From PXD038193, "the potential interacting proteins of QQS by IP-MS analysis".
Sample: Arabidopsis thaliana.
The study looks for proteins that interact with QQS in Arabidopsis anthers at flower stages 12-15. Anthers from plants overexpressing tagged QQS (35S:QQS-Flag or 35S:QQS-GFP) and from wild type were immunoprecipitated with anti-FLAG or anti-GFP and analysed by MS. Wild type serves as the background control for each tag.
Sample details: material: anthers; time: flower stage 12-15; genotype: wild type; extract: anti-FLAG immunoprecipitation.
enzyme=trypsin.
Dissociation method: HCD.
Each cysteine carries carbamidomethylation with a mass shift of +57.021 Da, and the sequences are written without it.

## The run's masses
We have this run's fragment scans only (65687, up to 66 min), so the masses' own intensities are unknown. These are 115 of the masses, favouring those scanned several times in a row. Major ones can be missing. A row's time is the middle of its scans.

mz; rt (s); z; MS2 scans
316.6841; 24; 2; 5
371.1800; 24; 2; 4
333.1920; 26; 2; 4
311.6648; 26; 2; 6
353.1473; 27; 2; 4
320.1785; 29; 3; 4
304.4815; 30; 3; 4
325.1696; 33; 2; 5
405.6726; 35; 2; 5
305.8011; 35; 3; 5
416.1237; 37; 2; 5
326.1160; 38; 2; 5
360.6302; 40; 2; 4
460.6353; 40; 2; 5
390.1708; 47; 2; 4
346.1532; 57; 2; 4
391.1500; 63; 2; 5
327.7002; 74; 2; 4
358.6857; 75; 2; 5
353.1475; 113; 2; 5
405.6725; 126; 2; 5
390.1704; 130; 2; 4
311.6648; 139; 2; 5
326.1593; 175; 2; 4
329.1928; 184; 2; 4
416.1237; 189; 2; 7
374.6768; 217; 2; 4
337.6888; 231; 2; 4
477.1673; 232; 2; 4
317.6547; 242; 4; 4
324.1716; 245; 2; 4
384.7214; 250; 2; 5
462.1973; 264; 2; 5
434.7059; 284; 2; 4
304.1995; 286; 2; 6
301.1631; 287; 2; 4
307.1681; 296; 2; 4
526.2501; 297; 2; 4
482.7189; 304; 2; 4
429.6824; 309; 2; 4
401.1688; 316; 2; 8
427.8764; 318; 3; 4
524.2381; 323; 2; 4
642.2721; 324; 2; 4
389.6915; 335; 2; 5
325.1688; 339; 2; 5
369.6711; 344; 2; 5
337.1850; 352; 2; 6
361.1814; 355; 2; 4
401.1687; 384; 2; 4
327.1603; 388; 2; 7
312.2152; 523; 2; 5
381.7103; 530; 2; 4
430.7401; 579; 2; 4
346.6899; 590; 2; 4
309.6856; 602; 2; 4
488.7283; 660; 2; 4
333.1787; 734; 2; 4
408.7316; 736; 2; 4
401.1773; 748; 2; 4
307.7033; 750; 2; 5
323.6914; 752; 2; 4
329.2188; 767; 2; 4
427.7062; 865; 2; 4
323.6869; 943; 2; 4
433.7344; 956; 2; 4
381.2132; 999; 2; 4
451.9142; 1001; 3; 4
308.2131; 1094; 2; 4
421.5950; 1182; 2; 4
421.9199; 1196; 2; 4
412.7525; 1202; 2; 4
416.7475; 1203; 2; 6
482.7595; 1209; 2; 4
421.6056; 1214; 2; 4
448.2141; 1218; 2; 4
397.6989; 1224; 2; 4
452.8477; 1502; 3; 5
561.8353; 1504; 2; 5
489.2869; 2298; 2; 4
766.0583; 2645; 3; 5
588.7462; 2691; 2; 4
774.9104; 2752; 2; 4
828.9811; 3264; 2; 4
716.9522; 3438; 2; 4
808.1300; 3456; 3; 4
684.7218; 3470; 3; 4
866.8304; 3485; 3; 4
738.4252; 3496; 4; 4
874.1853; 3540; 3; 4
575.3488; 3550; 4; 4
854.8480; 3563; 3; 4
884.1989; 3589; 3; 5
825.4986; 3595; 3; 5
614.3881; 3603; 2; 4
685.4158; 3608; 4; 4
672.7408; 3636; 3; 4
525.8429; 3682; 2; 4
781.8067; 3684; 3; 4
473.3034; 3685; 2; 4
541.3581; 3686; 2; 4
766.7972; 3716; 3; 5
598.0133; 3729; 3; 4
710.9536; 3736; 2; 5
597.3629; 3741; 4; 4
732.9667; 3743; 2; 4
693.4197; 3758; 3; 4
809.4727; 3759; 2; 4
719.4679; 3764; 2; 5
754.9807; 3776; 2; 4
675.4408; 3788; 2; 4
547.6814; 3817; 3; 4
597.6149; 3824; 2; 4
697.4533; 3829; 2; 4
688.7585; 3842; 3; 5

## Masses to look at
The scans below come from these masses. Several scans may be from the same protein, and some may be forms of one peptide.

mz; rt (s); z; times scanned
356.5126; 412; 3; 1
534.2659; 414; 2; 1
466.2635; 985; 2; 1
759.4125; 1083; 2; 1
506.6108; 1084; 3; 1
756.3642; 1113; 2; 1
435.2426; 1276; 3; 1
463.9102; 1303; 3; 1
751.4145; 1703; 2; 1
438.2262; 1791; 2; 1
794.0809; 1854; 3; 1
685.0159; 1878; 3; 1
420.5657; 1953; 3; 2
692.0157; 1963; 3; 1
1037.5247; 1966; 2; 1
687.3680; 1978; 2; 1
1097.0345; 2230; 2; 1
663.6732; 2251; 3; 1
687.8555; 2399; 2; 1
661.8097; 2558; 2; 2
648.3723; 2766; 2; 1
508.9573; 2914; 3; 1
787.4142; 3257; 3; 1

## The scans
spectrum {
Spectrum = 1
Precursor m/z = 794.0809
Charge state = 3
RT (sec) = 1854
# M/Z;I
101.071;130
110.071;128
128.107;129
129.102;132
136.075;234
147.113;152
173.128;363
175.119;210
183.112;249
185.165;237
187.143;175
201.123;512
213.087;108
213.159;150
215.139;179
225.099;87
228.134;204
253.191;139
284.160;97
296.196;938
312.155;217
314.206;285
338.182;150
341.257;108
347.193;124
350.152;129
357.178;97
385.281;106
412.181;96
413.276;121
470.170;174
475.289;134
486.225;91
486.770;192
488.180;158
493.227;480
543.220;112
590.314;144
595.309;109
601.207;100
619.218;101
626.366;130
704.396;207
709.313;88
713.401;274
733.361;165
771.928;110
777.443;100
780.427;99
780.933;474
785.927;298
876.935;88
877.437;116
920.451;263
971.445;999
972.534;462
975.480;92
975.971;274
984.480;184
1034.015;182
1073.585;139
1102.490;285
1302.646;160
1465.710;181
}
Sequences that fit:
  VTIVQSSTVYNDTPATIDKAEK (prob. 0.50)
  VTIVQSSTVYNDTPATLDKAEK (prob. 0.50)
Matched peaks for the leading candidate: 101.071 is imm. Q; 129.102 is y1-H2O; 136.075 is imm. Y; 147.113 is y1; 173.128 is a2; 183.112 is b2-H2O; 185.165 is IV-CO internal; 187.143 is TI-CO internal; 201.123 is b2; 213.159 is IV internal; 215.139 is TI internal; 228.134 is VQ internal; 296.196 is b3-H2O; 314.206 is b3; 347.193 is y3; 385.281 is a4; 413.276 is b4; 475.289 is y4; 486.770 is y9 2+; 590.314 is y5; 733.361 is y13 2+; 876.935 is y16 2+; 877.437 is y16 2+ isotope; 920.451 is y17 2+; 972.534 is y9; 975.480 is y18-H2O 2+; 975.971 is y18-NH3 2+; 984.480 is y18 2+; 1034.015 is y19 2+; 1073.585 is y10; 1302.646 is y12; 1465.710 is y13

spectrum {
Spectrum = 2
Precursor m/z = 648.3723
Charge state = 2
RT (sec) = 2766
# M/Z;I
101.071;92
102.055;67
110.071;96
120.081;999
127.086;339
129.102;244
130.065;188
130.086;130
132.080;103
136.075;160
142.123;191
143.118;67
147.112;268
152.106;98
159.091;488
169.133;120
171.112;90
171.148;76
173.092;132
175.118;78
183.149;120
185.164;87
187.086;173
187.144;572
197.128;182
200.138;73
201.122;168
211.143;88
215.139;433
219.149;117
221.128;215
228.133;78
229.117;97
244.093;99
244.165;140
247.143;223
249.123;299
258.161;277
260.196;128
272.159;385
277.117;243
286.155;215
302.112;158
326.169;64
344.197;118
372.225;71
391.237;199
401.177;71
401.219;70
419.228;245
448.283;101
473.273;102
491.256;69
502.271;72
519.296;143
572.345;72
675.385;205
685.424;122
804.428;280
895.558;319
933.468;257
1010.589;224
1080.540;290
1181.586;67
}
Sequences that fit:
  VWDPILVTGAPK (prob. 0.99)
Matched peaks: 129.102 is y1-H2O; 130.086 is y1-NH3; 147.112 is y1; 159.091 is imm. W; 244.165 is y2; 258.161 is a2; 286.155 is b2; 326.169 is DPI internal; 372.225 is y4; 401.177 is b3; 448.283 is y9 2+; 473.273 is y5; 572.345 is y6; 685.424 is y7; 895.558 is y9; 1010.589 is y10
Likely interfering peptide: LTFEEGVQMLK (2+, m/z 647.84): 215.139 is b2; 260.196 is y2; 391.237 is y3; 519.296 is y4; 675.385 is y6; 804.428 is y7; 933.468 is y8; 1080.540 is y9; 1181.586 is y10

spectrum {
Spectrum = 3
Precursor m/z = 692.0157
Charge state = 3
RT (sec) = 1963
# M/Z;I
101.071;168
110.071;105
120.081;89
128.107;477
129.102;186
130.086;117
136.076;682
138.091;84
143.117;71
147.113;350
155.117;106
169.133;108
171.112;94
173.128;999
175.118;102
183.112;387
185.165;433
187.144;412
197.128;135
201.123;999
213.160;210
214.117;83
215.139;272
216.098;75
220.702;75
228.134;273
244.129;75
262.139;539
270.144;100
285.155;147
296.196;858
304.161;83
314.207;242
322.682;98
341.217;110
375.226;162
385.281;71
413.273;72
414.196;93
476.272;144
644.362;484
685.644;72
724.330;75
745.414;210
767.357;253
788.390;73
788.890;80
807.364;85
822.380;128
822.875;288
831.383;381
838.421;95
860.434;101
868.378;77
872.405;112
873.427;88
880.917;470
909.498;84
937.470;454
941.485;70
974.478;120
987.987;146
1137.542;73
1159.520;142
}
Sequences that fit: not identified

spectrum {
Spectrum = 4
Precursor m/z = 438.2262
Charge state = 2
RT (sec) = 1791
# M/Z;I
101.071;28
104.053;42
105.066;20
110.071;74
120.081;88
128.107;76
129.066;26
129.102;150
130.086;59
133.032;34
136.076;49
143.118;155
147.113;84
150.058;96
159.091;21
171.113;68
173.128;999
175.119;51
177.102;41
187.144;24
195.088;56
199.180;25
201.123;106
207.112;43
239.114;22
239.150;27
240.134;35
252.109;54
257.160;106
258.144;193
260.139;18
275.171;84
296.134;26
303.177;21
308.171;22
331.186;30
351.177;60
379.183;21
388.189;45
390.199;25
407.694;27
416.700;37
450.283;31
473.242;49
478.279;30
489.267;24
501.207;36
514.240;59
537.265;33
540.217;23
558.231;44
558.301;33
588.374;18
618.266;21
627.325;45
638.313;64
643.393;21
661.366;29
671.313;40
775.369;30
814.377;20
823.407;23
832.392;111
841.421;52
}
Sequences that fit:
  NHVYLVM (prob. 0.55)
Matched peaks: 104.053 is imm. M; 110.071 is imm. H; 136.076 is imm. Y; 150.058 is y1; 252.109 is b2; 351.177 is b3; 514.240 is b4; 627.325 is b5

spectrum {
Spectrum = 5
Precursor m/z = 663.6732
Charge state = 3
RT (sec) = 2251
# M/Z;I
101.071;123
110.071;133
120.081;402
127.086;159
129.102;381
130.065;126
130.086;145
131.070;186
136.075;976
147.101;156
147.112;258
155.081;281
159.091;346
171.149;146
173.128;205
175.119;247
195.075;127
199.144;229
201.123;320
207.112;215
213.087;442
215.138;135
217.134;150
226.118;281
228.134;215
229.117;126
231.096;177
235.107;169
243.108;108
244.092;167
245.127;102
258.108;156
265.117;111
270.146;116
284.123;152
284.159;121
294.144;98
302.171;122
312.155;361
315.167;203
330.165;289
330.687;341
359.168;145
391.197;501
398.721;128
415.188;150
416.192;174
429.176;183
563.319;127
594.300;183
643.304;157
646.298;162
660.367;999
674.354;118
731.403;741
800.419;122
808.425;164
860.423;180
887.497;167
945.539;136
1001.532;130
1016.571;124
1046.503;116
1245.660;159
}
Sequences that fit:
  [Acetyl]-STVQNATPFNGVAPSTTVR (prob. 0.99)
Matched peaks: 101.071 is imm. Q; 120.081 is imm. F; 175.119 is y1; 213.087 is b2-H2O; 228.134 is GVA internal; 231.096 is b2; 270.146 is ATP internal; 302.171 is a3; 312.155 is b3-H2O; 330.165 is b3; 330.687 is y6 2+; 359.168 is PFN internal; 416.192 is PFNG internal; 563.319 is y5; 643.304 is b6; 660.367 is y6; 731.403 is y7; 887.497 is y9; 1001.532 is y10; 1245.660 is y12

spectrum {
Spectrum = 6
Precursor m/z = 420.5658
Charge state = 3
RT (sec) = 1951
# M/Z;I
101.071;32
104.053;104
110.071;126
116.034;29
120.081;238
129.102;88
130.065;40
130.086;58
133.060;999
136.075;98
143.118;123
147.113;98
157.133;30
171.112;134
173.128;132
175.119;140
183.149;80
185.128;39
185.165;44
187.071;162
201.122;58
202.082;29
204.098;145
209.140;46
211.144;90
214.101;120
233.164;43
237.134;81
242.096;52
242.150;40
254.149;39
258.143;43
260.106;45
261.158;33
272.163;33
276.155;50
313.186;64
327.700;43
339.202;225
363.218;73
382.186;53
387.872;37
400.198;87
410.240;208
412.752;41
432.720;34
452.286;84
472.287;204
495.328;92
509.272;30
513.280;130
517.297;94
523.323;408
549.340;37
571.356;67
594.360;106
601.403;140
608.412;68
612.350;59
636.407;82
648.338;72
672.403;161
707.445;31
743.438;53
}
Sequences that fit:
  HVYLVMGAIEK (prob. 0.99)
Matched peaks: 104.053 is imm. M; 110.071 is imm. H; 129.102 is y1-H2O; 130.086 is y1-NH3; 136.075 is imm. Y; 147.113 is y1; 209.140 is a2; 237.134 is b2; 258.143 is y2-H2O; 276.155 is y2; 382.186 is b3-H2O; 400.198 is b3; 513.280 is b4; 517.297 is y5; 612.350 is b5; 648.338 is y6

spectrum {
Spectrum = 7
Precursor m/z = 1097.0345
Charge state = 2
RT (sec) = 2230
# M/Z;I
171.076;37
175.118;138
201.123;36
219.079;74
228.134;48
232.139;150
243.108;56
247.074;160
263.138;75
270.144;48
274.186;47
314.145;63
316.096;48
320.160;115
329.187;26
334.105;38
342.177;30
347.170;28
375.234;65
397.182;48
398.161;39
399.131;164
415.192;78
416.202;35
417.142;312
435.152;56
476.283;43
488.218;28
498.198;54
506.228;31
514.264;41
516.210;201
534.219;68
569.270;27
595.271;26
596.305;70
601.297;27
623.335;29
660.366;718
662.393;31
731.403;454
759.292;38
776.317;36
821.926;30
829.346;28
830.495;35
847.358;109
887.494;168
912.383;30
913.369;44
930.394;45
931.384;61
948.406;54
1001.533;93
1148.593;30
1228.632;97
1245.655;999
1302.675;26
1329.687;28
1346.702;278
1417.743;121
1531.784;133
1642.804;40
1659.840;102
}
Relative to scan 5, the neutral mass is about 204.06 Da heavier. Recurring here: scan 5's y1, y6, y7, y9, y10 and y12. Shifted by that mass: that scan's b2 to 435.152 (b4 here), b3 to 534.219 (b5 here), b6 to 847.358 (b8 here).
Sequences that fit:
  DMSTVQNATPFNGVAPSTTVR (prob. 0.99)
Matched peaks: 175.118 is y1; 201.123 is TV internal; 219.079 is a2; 228.134 is VQ internal; 243.108 is QN internal; 247.074 is b2; 270.144 is ATP internal; 274.186 is y2; 314.145 is QNA internal; 316.096 is b3-H2O; 334.105 is b3; 342.177 is VQN internal; 375.234 is y3; 415.192 is QNAT internal; 417.142 is b4-H2O; 435.152 is b4; 476.283 is y4; 506.228 is a5; 516.210 is b5-H2O; 534.219 is b5; 623.335 is y12 2+; 660.366 is y6; 731.403 is y7; 759.292 is b7-NH3; 776.317 is b7; 829.346 is b8-H2O; 847.358 is b8; 887.494 is y9; 930.394 is b9-H2O; 931.384 is b9-NH3; 948.406 is b9; 1001.533 is y10; 1148.593 is y11; 1228.632 is y12-NH3; 1245.655 is y12; 1329.687 is y13-NH3; 1346.702 is y13; 1417.743 is y14; 1531.784 is y15; 1642.804 is y16-NH3; 1659.840 is y16

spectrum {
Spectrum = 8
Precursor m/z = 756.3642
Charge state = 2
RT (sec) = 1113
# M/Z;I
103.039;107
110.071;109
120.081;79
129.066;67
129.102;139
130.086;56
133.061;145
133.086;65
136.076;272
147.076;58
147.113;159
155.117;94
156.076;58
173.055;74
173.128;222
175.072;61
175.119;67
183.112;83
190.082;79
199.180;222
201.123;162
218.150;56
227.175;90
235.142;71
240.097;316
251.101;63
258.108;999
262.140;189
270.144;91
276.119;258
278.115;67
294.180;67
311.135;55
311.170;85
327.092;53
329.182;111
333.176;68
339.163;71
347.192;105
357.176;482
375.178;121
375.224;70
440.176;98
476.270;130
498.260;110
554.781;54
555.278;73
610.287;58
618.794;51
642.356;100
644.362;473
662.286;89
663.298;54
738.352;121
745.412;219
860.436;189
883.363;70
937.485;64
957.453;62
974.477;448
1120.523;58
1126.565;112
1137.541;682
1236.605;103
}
Sequences that fit:
  SSTVYNDTPATIDK (prob. 0.50)
  SSTVYNDTPATLDK (prob. 0.50)
Matched peaks for the leading candidate: 129.102 is y1-H2O; 130.086 is y1-NH3; 136.076 is imm. Y; 147.076 is a2; 147.113 is y1; 173.128 is TV-CO internal; 175.072 is b2; 183.112 is TV-H2O internal; 201.123 is TV internal; 258.108 is b3-H2O; 262.140 is y2; 270.144 is TPA internal; 276.119 is b3; 278.115 is YN internal; 357.176 is b4-H2O; 375.224 is y3; 476.270 is y4; 644.362 is y6; 745.412 is y7; 860.436 is y8; 957.453 is y9-NH3; 974.477 is y9; 1120.523 is y10-NH3; 1137.541 is y10; 1236.605 is y11

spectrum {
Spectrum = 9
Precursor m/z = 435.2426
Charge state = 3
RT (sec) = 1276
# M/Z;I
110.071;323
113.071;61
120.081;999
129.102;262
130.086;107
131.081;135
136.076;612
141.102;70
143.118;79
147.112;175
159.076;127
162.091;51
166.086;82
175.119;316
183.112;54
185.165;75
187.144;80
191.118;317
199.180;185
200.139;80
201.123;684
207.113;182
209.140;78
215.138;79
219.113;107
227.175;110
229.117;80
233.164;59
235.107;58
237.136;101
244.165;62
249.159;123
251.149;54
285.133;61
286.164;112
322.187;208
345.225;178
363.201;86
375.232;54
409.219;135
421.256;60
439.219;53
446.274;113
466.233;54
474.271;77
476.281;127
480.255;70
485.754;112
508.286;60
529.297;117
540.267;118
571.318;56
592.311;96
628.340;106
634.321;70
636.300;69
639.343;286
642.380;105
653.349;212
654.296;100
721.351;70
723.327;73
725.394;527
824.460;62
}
Sequences that fit:
  ASAIHVPGPEVAR (prob. 0.99)
Matched peaks: 110.071 is imm. H; 131.081 is a2; 159.076 is b2; 175.119 is y1; 286.164 is y5 2+; 322.187 is AIH internal; 345.225 is y3; 363.201 is y7 2+; 409.219 is SAIH internal; 421.256 is AIHV internal; 474.271 is y4; 480.255 is b5; 529.297 is y10-NH3 2+; 571.318 is y5; 628.340 is y6; 725.394 is y7; 824.460 is y8

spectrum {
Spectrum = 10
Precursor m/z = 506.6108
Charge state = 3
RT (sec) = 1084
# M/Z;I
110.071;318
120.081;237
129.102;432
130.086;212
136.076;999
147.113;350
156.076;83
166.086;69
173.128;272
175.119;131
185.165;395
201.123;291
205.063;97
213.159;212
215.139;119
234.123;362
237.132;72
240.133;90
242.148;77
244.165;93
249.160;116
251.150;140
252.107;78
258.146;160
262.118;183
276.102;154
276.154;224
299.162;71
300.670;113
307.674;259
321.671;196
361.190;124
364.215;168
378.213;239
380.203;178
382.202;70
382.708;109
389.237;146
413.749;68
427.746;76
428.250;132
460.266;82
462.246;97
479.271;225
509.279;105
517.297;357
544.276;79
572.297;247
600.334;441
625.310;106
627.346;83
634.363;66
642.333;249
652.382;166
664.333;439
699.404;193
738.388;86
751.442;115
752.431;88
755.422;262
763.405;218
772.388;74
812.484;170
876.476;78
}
Against scan 6, this peptide measures about 258.13 Da heavier. Shared peaks include that scan's y1, y2 and y5.
Sequences that fit:
  KNHVYLVM[Oxidation]GAIEK (prob. 0.99)
Matched peaks: 110.071 is imm. H; 129.102 is y1-H2O; 130.086 is y1-NH3; 136.076 is imm. Y; 147.113 is y1; 185.165 is LV-CO internal; 205.063 is M[Oxidation]G internal; 213.159 is LV internal; 237.132 is HV internal; 242.148 is GAI internal; 252.107 is NH internal; 258.146 is y2-H2O; 276.102 is M[Oxidation]GA internal; 276.154 is y2; 321.671 is b5 2+; 378.213 is b6 2+; 380.203 is b3; 382.202 is y7 2+; 389.237 is y3; 427.746 is b7 2+; 462.246 is b4-NH3; 479.271 is b4; 517.297 is y5; 600.334 is y6-CH4SO; 625.310 is b5-NH3; 642.333 is b5; 664.333 is y6; 699.404 is y7-CH4SO; 738.388 is b6-NH3; 755.422 is b6; 763.405 is y7; 812.484 is y8-CH4SO; 876.476 is y8

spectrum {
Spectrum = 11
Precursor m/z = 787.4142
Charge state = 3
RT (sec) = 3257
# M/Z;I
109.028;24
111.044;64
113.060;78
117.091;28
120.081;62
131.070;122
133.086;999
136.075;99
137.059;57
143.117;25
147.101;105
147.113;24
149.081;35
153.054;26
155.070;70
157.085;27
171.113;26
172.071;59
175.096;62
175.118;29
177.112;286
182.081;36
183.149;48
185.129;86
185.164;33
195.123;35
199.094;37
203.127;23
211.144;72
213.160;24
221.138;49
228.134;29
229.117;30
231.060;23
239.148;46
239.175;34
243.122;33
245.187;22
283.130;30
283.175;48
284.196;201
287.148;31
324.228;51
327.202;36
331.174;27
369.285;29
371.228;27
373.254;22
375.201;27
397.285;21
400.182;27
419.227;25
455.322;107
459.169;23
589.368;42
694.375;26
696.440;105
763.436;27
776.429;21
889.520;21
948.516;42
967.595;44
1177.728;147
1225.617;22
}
Sequences that fit:
  GNIDINPAAGVLNYGQGLFEGLK (prob. 0.55)
Matched peaks: 120.081 is imm. F; 136.075 is imm. Y; 147.113 is y1; 172.071 is b2; 400.182 is b4; 763.436 is y7; 948.516 is y9; 1225.617 is y11

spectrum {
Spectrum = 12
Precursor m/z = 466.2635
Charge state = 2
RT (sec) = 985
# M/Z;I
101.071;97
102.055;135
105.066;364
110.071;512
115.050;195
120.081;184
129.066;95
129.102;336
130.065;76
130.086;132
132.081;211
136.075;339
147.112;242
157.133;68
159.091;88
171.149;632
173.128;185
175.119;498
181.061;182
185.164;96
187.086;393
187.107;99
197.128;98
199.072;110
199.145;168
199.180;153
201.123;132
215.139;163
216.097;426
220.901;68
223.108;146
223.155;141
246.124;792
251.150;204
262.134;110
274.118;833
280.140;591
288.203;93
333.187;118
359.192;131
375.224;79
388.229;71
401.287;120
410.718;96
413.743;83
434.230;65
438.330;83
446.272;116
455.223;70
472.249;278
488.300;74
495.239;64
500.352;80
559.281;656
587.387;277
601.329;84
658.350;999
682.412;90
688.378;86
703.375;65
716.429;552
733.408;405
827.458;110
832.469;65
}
Sequences that fit:
  SQESVILR (prob. 0.99)
Matched peaks: 101.071 is imm. Q; 102.055 is imm. E; 175.119 is y1; 199.072 is b2-NH3; 216.097 is b2; 288.203 is y2; 401.287 is y3; 413.743 is y7-H2O 2+; 500.352 is y4; 587.387 is y5; 716.429 is y6; 827.458 is y7-NH3

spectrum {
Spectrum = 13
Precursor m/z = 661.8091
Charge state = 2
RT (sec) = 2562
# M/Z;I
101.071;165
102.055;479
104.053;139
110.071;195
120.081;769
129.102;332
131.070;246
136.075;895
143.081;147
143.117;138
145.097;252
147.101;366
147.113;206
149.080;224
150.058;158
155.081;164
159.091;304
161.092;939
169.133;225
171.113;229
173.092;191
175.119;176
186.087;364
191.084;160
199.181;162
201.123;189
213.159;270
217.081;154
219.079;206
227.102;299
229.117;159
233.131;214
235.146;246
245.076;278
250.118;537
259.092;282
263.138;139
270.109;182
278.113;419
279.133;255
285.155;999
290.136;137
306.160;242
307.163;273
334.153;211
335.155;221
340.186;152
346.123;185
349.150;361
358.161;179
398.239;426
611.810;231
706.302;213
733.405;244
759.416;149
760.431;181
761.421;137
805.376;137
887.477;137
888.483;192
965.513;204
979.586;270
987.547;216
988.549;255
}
Sequences that fit:
  NYALDEVEEVAA (prob. 0.70)
Matched peaks: 102.055 is imm. E; 136.075 is imm. Y; 143.081 is y2-H2O; 161.092 is y2; 250.118 is a2; 278.113 is b2; 349.150 is b3; 358.161 is LDE internal; 706.302 is b6; 805.376 is b7

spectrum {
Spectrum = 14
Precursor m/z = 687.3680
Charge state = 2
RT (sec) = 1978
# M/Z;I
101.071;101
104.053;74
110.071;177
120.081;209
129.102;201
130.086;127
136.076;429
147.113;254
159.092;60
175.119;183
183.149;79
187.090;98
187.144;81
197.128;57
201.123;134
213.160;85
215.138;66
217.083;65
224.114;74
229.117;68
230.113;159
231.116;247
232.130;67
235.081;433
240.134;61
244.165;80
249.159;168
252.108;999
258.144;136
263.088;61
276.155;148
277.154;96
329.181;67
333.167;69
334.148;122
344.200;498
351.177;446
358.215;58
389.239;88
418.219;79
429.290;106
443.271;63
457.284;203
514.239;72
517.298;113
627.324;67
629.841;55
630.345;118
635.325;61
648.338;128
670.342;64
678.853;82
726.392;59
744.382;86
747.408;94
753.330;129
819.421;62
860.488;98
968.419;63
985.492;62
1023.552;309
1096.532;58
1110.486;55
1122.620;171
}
Compared with scan 6, this peptide measures about 114.05 Da heavier. Shared peaks include scan 6's y1, y2, y5 and y6. Shifted by that mass: scan 6's b2 to 351.177 (b3 here), b3 to 514.239 (b4 here), b4 to 627.324 (b5 here), b5 to 726.392 (b6 here).
Sequences that fit:
  NHVYLVMGAIEK (prob. 0.99)
Matched peaks: 104.053 is imm. M; 110.071 is imm. H; 129.102 is y1-H2O; 130.086 is y1-NH3; 136.076 is imm. Y; 147.113 is y1; 213.160 is LV internal; 224.114 is a2; 231.116 is VM internal; 235.081 is b2-NH3; 249.159 is YL-CO internal; 252.108 is b2; 258.144 is y2-H2O; 276.155 is y2; 277.154 is YL internal; 333.167 is b3-H2O; 334.148 is b3-NH3; 344.200 is LVM internal; 351.177 is b3; 389.239 is y3; 514.239 is b4; 517.298 is y5; 627.324 is b5; 630.345 is y11 2+; 648.338 is y6; 678.853 is parent-NH3 2+; 726.392 is b6; 747.408 is y7; 860.488 is y8; 985.492 is b9; 1023.552 is y9; 1122.620 is y10

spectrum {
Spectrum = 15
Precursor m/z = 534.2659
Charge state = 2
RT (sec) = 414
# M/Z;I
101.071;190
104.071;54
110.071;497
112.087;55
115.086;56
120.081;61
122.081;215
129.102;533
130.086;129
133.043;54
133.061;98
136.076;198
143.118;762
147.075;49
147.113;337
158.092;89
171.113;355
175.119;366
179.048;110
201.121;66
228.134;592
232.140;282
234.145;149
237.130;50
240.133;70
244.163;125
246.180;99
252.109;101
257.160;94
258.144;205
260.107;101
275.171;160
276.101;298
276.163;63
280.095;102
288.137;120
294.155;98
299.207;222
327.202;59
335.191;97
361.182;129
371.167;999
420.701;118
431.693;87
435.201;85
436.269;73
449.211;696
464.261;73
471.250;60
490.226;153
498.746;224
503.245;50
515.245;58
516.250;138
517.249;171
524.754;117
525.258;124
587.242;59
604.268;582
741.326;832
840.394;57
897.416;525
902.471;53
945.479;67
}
Sequences that fit:
  AVGVHNEEGR (prob. 0.99)
Matched peaks: 110.071 is imm. H; 112.087 is imm. R-NH3; 143.118 is a2; 158.092 is y1-NH3; 171.113 is b2; 175.119 is y1; 228.134 is b3; 232.140 is y2; 252.109 is HN internal; 294.155 is GVH internal; 299.207 is a4; 327.202 is b4; 361.182 is y3; 371.167 is y6 2+; 420.701 is y7 2+; 436.269 is a5; 449.211 is y8 2+; 464.261 is b5; 490.226 is y4; 498.746 is y9 2+; 525.258 is parent-H2O 2+; 587.242 is y5-NH3; 604.268 is y5; 741.326 is y6; 840.394 is y7; 897.416 is y8

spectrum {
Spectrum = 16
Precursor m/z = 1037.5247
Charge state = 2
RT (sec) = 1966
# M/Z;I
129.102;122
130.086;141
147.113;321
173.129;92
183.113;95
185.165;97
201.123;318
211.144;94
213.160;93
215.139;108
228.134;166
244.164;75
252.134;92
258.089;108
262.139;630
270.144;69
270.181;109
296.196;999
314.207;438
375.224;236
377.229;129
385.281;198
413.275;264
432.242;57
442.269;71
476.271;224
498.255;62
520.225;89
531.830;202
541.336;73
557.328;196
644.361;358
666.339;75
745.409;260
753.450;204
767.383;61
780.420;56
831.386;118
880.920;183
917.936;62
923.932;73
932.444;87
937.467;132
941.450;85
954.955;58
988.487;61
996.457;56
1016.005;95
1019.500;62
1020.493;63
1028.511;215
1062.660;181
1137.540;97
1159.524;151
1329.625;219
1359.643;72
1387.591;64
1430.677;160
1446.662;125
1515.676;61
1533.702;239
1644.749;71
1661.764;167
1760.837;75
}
Sequences that fit:
  VTIVQSSTVYNDTPATIDK and a sodium ion in place of a proton (+21.982 Da), position not fixed by the fragments (prob. 0.45)
  VTIVQSSTVYNDTPATLDK and a sodium ion in place of a proton (+21.982 Da), position not fixed by the fragments (prob. 0.45)
Matched peaks for the leading candidate: 129.102 is y1-H2O; 130.086 is y1-NH3; 147.113 is y1; 173.129 is a2; 183.113 is b2-H2O; 185.165 is IV-CO internal; 201.123 is b2; 213.160 is IV internal; 215.139 is TI internal; 228.134 is VQ internal; 252.134 is TPA-H2O internal; 262.139 is y2; 270.144 is TPA internal; 296.196 is b3-H2O; 314.207 is b3; 375.224 is y3; 385.281 is a4; 413.275 is b4; 442.269 is TIVQ internal; 476.271 is y4; 498.255 is PATID internal; 541.336 is b5; 644.361 is y6; 745.409 is y7; 831.386 is y15 2+; 880.920 is y16 2+; 937.467 is y17 2+; 996.457 is y9; 1028.511 is parent-H2O 2+; 1159.524 is y10; 1329.625 is b12; 1359.643 is y12; 1430.677 is b13; 1446.662 is y13; 1533.702 is y14; 1644.749 is y15-NH3; 1661.764 is y15; 1760.837 is y16

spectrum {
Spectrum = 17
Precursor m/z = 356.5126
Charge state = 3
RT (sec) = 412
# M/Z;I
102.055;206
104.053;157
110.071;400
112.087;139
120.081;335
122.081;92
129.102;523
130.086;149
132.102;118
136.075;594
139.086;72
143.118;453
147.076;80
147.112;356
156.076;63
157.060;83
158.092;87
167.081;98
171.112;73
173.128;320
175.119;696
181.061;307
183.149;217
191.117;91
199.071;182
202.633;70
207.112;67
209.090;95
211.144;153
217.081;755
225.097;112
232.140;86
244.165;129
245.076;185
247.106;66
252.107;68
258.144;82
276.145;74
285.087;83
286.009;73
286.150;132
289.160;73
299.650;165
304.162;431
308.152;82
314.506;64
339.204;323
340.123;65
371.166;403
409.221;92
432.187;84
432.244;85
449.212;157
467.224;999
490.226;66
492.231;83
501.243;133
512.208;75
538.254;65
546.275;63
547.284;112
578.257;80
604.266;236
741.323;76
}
Same neutral mass as scan 15, in a different charge state and at about the same time. Recurring here: that scan's b2, y1, y2, y4, y5, y6, y6 2+ and y8 2+.
Sequences that fit:
  AVGVHNEEGR (prob. 0.99)
Matched peaks: 102.055 is imm. E; 110.071 is imm. H; 112.087 is imm. R-NH3; 143.118 is a2; 158.092 is y1-NH3; 171.112 is b2; 175.119 is y1; 232.140 is y2; 371.166 is y6 2+; 449.212 is y8 2+; 490.226 is y4; 604.266 is y5; 741.323 is y6

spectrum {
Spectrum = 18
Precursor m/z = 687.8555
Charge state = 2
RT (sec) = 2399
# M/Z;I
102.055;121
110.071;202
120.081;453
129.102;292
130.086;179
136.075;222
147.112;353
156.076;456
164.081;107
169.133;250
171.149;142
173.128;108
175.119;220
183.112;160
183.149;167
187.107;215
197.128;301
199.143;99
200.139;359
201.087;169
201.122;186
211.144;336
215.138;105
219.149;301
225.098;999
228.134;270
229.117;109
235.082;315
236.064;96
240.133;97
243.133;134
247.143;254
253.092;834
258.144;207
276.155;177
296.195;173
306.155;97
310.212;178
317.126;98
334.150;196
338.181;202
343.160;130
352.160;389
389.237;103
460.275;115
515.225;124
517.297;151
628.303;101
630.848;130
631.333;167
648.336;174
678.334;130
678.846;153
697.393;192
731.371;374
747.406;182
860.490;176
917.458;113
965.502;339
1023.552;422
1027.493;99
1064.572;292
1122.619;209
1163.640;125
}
Relative to scan 14, the neutral mass is about 0.97 Da heavier. Recurring here: that scan's y2, y3, y5, y6, y7, y8, y9 and y10. Shifted by that mass: that scan's b3 to 352.160, b4 to 515.225, b5 to 628.303.
Sequences that fit:
  N[Deamidated]HVYLVMGAIEK (prob. 0.99)
Matched peaks: 102.055 is imm. E; 110.071 is imm. H; 129.102 is y1-H2O; 130.086 is y1-NH3; 136.075 is imm. Y; 147.112 is y1; 215.138 is IE-CO internal; 225.098 is a2; 235.082 is b2-H2O; 236.064 is b2-NH3; 243.133 is IE internal; 253.092 is b2; 258.144 is y2-H2O; 276.155 is y2; 334.150 is b3-H2O; 352.160 is b3; 389.237 is y3; 460.275 is y4; 515.225 is b4; 517.297 is y5; 628.303 is b5; 648.336 is y6; 678.846 is parent-H2O 2+; 747.406 is y7; 860.490 is y8; 1023.552 is y9; 1122.619 is y10

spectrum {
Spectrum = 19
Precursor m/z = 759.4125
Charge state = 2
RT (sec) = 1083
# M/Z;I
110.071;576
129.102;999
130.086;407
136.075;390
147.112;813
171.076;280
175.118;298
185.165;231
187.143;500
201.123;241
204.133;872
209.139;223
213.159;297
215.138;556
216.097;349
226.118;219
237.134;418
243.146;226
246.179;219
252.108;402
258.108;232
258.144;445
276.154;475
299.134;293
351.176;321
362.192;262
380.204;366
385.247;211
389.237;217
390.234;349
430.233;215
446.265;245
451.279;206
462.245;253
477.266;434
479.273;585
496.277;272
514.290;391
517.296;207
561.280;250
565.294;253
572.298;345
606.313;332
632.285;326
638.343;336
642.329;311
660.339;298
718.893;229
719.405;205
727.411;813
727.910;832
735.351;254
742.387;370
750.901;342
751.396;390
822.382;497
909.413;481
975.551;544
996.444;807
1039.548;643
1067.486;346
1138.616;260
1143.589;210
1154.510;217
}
The same neutral mass as scan 10, at another charge and at about the same time. Shared peaks include scan 10's b3, b4, b5, y1, y2, y3 and y5.
Sequences that fit:
  KNHVYLVM[Oxidation]GAIEK (prob. 0.99)
Matched peaks: 110.071 is imm. H; 129.102 is y1-H2O; 130.086 is y1-NH3; 136.075 is imm. Y; 147.112 is y1; 226.118 is b2-NH3; 243.146 is b2; 258.144 is y2-H2O; 276.154 is y2; 351.176 is NHV internal; 362.192 is b3-H2O; 380.204 is b3; 389.237 is y3; 430.233 is y8-NH3 2+; 451.279 is a4; 462.245 is b4-NH3; 479.273 is b4; 517.296 is y5; 565.294 is b10 2+; 638.343 is y11 2+; 642.329 is b5; 727.411 is parent-CH4SO 2+; 727.910 is parent-CH4SO 2+ isotope; 750.901 is parent-NH3 2+; 751.396 is parent-NH3 2+ isotope; 975.551 is y9-CH4SO; 1039.548 is y9; 1138.616 is y10

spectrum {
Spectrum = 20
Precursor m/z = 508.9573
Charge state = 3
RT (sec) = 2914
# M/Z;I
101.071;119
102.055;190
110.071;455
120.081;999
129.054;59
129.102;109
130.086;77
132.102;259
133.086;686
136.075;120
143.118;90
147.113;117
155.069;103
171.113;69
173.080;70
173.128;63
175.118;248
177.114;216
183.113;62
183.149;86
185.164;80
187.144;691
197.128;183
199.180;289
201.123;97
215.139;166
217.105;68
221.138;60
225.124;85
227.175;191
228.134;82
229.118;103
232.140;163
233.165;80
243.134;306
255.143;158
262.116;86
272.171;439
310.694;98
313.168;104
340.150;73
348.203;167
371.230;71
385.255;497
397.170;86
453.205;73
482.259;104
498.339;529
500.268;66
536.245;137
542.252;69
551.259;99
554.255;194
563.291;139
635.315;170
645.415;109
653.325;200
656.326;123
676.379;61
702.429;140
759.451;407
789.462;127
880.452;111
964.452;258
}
Sequences that fit:
  VTHDTVLGGFLIPR (prob. 0.99)
Matched peaks: 110.071 is imm. H; 120.081 is imm. F; 143.118 is LG-CO internal; 171.113 is LG internal; 173.128 is a2; 175.118 is y1; 183.113 is b2-H2O; 199.180 is LI-CO internal; 201.123 is b2; 227.175 is LI internal; 228.134 is LGG internal; 255.143 is y2-NH3; 262.116 is GGF internal; 272.171 is y2; 371.230 is TVLG internal; 385.255 is y3; 453.205 is b4; 498.339 is y4; 536.245 is b5-H2O; 554.255 is b5; 635.315 is b6-H2O; 653.325 is b6; 702.429 is y6; 759.451 is y7; 880.452 is b9

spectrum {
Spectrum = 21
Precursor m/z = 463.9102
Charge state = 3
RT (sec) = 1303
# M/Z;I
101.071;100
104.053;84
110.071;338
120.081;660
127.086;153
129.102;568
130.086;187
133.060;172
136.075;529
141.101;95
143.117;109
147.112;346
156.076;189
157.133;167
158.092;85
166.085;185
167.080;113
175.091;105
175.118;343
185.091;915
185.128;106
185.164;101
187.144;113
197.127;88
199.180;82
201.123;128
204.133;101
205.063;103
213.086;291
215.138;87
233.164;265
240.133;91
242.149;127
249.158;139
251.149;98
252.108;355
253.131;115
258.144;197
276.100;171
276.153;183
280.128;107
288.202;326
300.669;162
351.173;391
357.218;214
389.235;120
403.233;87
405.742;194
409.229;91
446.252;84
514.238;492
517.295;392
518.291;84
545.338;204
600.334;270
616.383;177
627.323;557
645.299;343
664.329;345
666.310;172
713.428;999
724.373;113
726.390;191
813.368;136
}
Compared with scan 14, this peptide measures about 15.99 Da heavier. Shared peaks include scan 14's b3, b4, b5, b6, y1, y2, y3 and y5. Shifted by that mass: that scan's y6 to 664.329.
Sequences that fit:
  NHVYLVM[Oxidation]GAIEK (prob. 0.99)
Matched peaks: 104.053 is imm. M; 110.071 is imm. H; 129.102 is y1-H2O; 130.086 is y1-NH3; 136.075 is imm. Y; 147.112 is y1; 242.149 is GAI internal; 252.108 is b2; 258.144 is y2-H2O; 276.100 is M[Oxidation]GA internal; 276.153 is y2; 351.173 is b3; 389.235 is y3; 514.238 is b4; 517.295 is y5; 600.334 is y6-CH4SO; 627.323 is b5; 664.329 is y6; 726.390 is b6

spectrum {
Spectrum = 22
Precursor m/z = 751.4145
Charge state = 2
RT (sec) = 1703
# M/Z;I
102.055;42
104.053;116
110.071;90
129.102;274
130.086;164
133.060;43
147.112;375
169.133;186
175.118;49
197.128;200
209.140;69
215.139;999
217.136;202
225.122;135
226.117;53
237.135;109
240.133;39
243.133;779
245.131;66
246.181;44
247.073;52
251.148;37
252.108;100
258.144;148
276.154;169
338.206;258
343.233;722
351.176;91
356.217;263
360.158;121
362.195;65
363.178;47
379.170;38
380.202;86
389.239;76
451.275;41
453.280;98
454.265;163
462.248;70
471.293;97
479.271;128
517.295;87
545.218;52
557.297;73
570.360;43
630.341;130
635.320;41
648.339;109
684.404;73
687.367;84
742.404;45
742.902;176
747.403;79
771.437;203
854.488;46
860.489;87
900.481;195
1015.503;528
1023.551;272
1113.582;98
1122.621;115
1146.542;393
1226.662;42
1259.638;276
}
Relative to scan 19, this peptide measures about 16.00 Da lighter. Recurring here: scan 19's b3, b4, y1, y2, y3 and y5. Moved by the same mass, divided by the ion's charge: scan 19's b10 2+ to 557.297, y9 to 1023.551, y10 to 1122.621, y11 2+ to 630.341.
Sequences that fit:
  KNHVYLVMGAIEK (prob. 0.99)
Matched peaks: 102.055 is imm. E; 104.053 is imm. M; 110.071 is imm. H; 129.102 is y1-H2O; 130.086 is y1-NH3; 147.112 is y1; 226.117 is b2-NH3; 258.144 is y2-H2O; 276.154 is y2; 351.176 is NHV internal; 362.195 is b3-H2O; 363.178 is b3-NH3; 380.202 is b3; 389.239 is y3; 451.275 is a4; 462.248 is b4-NH3; 479.271 is b4; 517.295 is y5; 557.297 is b10 2+; 630.341 is y11 2+; 648.339 is y6; 687.367 is y12 2+; 742.404 is parent-H2O 2+; 742.902 is parent-NH3 2+; 747.403 is y7; 854.488 is b7; 860.489 is y8; 1023.551 is y9; 1113.582 is b10; 1122.621 is y10; 1226.662 is b11

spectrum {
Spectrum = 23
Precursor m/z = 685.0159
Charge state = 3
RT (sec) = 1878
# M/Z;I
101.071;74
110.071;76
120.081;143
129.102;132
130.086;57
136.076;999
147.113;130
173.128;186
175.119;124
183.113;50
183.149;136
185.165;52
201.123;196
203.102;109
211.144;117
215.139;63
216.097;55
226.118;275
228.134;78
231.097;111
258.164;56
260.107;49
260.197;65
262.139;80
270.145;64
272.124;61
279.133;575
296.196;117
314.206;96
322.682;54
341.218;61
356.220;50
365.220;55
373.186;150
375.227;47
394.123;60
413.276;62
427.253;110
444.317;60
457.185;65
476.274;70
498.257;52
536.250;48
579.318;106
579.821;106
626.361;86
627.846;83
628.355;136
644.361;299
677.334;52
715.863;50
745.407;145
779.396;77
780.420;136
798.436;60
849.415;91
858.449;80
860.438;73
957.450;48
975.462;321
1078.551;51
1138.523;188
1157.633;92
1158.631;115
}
Sequences that fit:
  VTIVQSSTVYN[Deamidated]DTPATIDK (prob. 0.50)
  VTIVQSSTVYN[Deamidated]DTPATLDK (prob. 0.50)
Matched peaks for the leading candidate: 101.071 is imm. Q; 129.102 is y1-H2O; 130.086 is y1-NH3; 136.076 is imm. Y; 147.113 is y1; 173.128 is a2; 183.113 is b2-H2O; 201.123 is b2; 215.139 is TI internal; 216.097 is QS internal; 228.134 is VQ internal; 262.139 is y2; 270.145 is TPA internal; 296.196 is b3-H2O; 314.206 is b3; 322.682 is y6 2+; 341.218 is IVQ internal; 375.227 is y3; 394.123 is YN[Deamidated]D internal; 413.276 is b4; 476.274 is y4; 498.257 is PATID internal; 644.361 is y6; 745.407 is y7; 798.436 is b8-H2O; 860.438 is y8; 957.450 is y9-H2O; 975.462 is y9; 1138.523 is y10

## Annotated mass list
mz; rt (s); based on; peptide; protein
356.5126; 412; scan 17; AVGVHNEEGR; NIT1 (or a close relative)
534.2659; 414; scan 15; AVGVHNEEGR; NIT1 (or a close relative)
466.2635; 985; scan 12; SQESVILR; CYP89A9
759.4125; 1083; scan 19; KNHVYLVM[Oxidation]GAIEK; NIT1
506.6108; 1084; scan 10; KNHVYLVM[Oxidation]GAIEK; NIT1
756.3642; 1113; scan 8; SSTVYNDTPATIDK (I or L uncertain); NIT1 (or a close relative)
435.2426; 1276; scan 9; ASAIHVPGPEVAR; NIT1
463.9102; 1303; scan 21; NHVYLVM[Oxidation]GAIEK; NIT1
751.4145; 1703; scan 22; KNHVYLVMGAIEK; NIT1
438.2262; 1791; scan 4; NHVYLVM (uncertain); NIT1, if the peptide is right
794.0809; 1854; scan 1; VTIVQSSTVYNDTPATIDKAEK (I or L uncertain); NIT1 (or a close relative)
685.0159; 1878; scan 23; VTIVQSSTVYN[Deamidated]DTPATIDK (I or L uncertain); NIT1 (or a close relative)
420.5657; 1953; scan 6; HVYLVMGAIEK; NIT1
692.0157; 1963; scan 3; unassigned; -
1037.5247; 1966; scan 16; VTIVQSSTVYNDTPATIDK, carrying a sodium ion in place of a proton (+21.982 Da) at an undetermined site (I or L uncertain); NIT1 (or a close relative)
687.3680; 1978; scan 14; NHVYLVMGAIEK; NIT1
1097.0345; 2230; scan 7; DMSTVQNATPFNGVAPSTTVR; NIT1
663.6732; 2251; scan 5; [Acetyl]-STVQNATPFNGVAPSTTVR; NIT1
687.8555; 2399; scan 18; N[Deamidated]HVYLVMGAIEK; NIT1
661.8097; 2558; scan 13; NYALDEVEEVAA (uncertain); PSAE1, if the peptide is right
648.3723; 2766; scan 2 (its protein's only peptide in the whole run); VWDPILVTGAPK; F2A19.140 (rests on one peptide)
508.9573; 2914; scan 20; VTHDTVLGGFLIPR; CYP89A9
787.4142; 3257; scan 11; GNIDINPAAGVLNYGQGLFEGLK (uncertain); BCAT5, if the peptide is right

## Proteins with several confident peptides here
- Scans 1, 5, 6, 7, 8, 9, 10, 14, 15, 16, 17, 18, 19, 21, 22 and 23: 10 peptides of Nitrilase 1 (NIT1, P32961). These scans cover residues 6-48, 80-89, 97-109 and 116-128 of its 346 residues. 4 of the peptides could also come from a close relative. Scan 4 may belong here too.
- Scans 12 and 20: 2 peptides of Cytochrome P450 89A9 (CYP89A9, Q9SRQ1). These scans cover residues 246-253 and 383-396 of its 511 residues.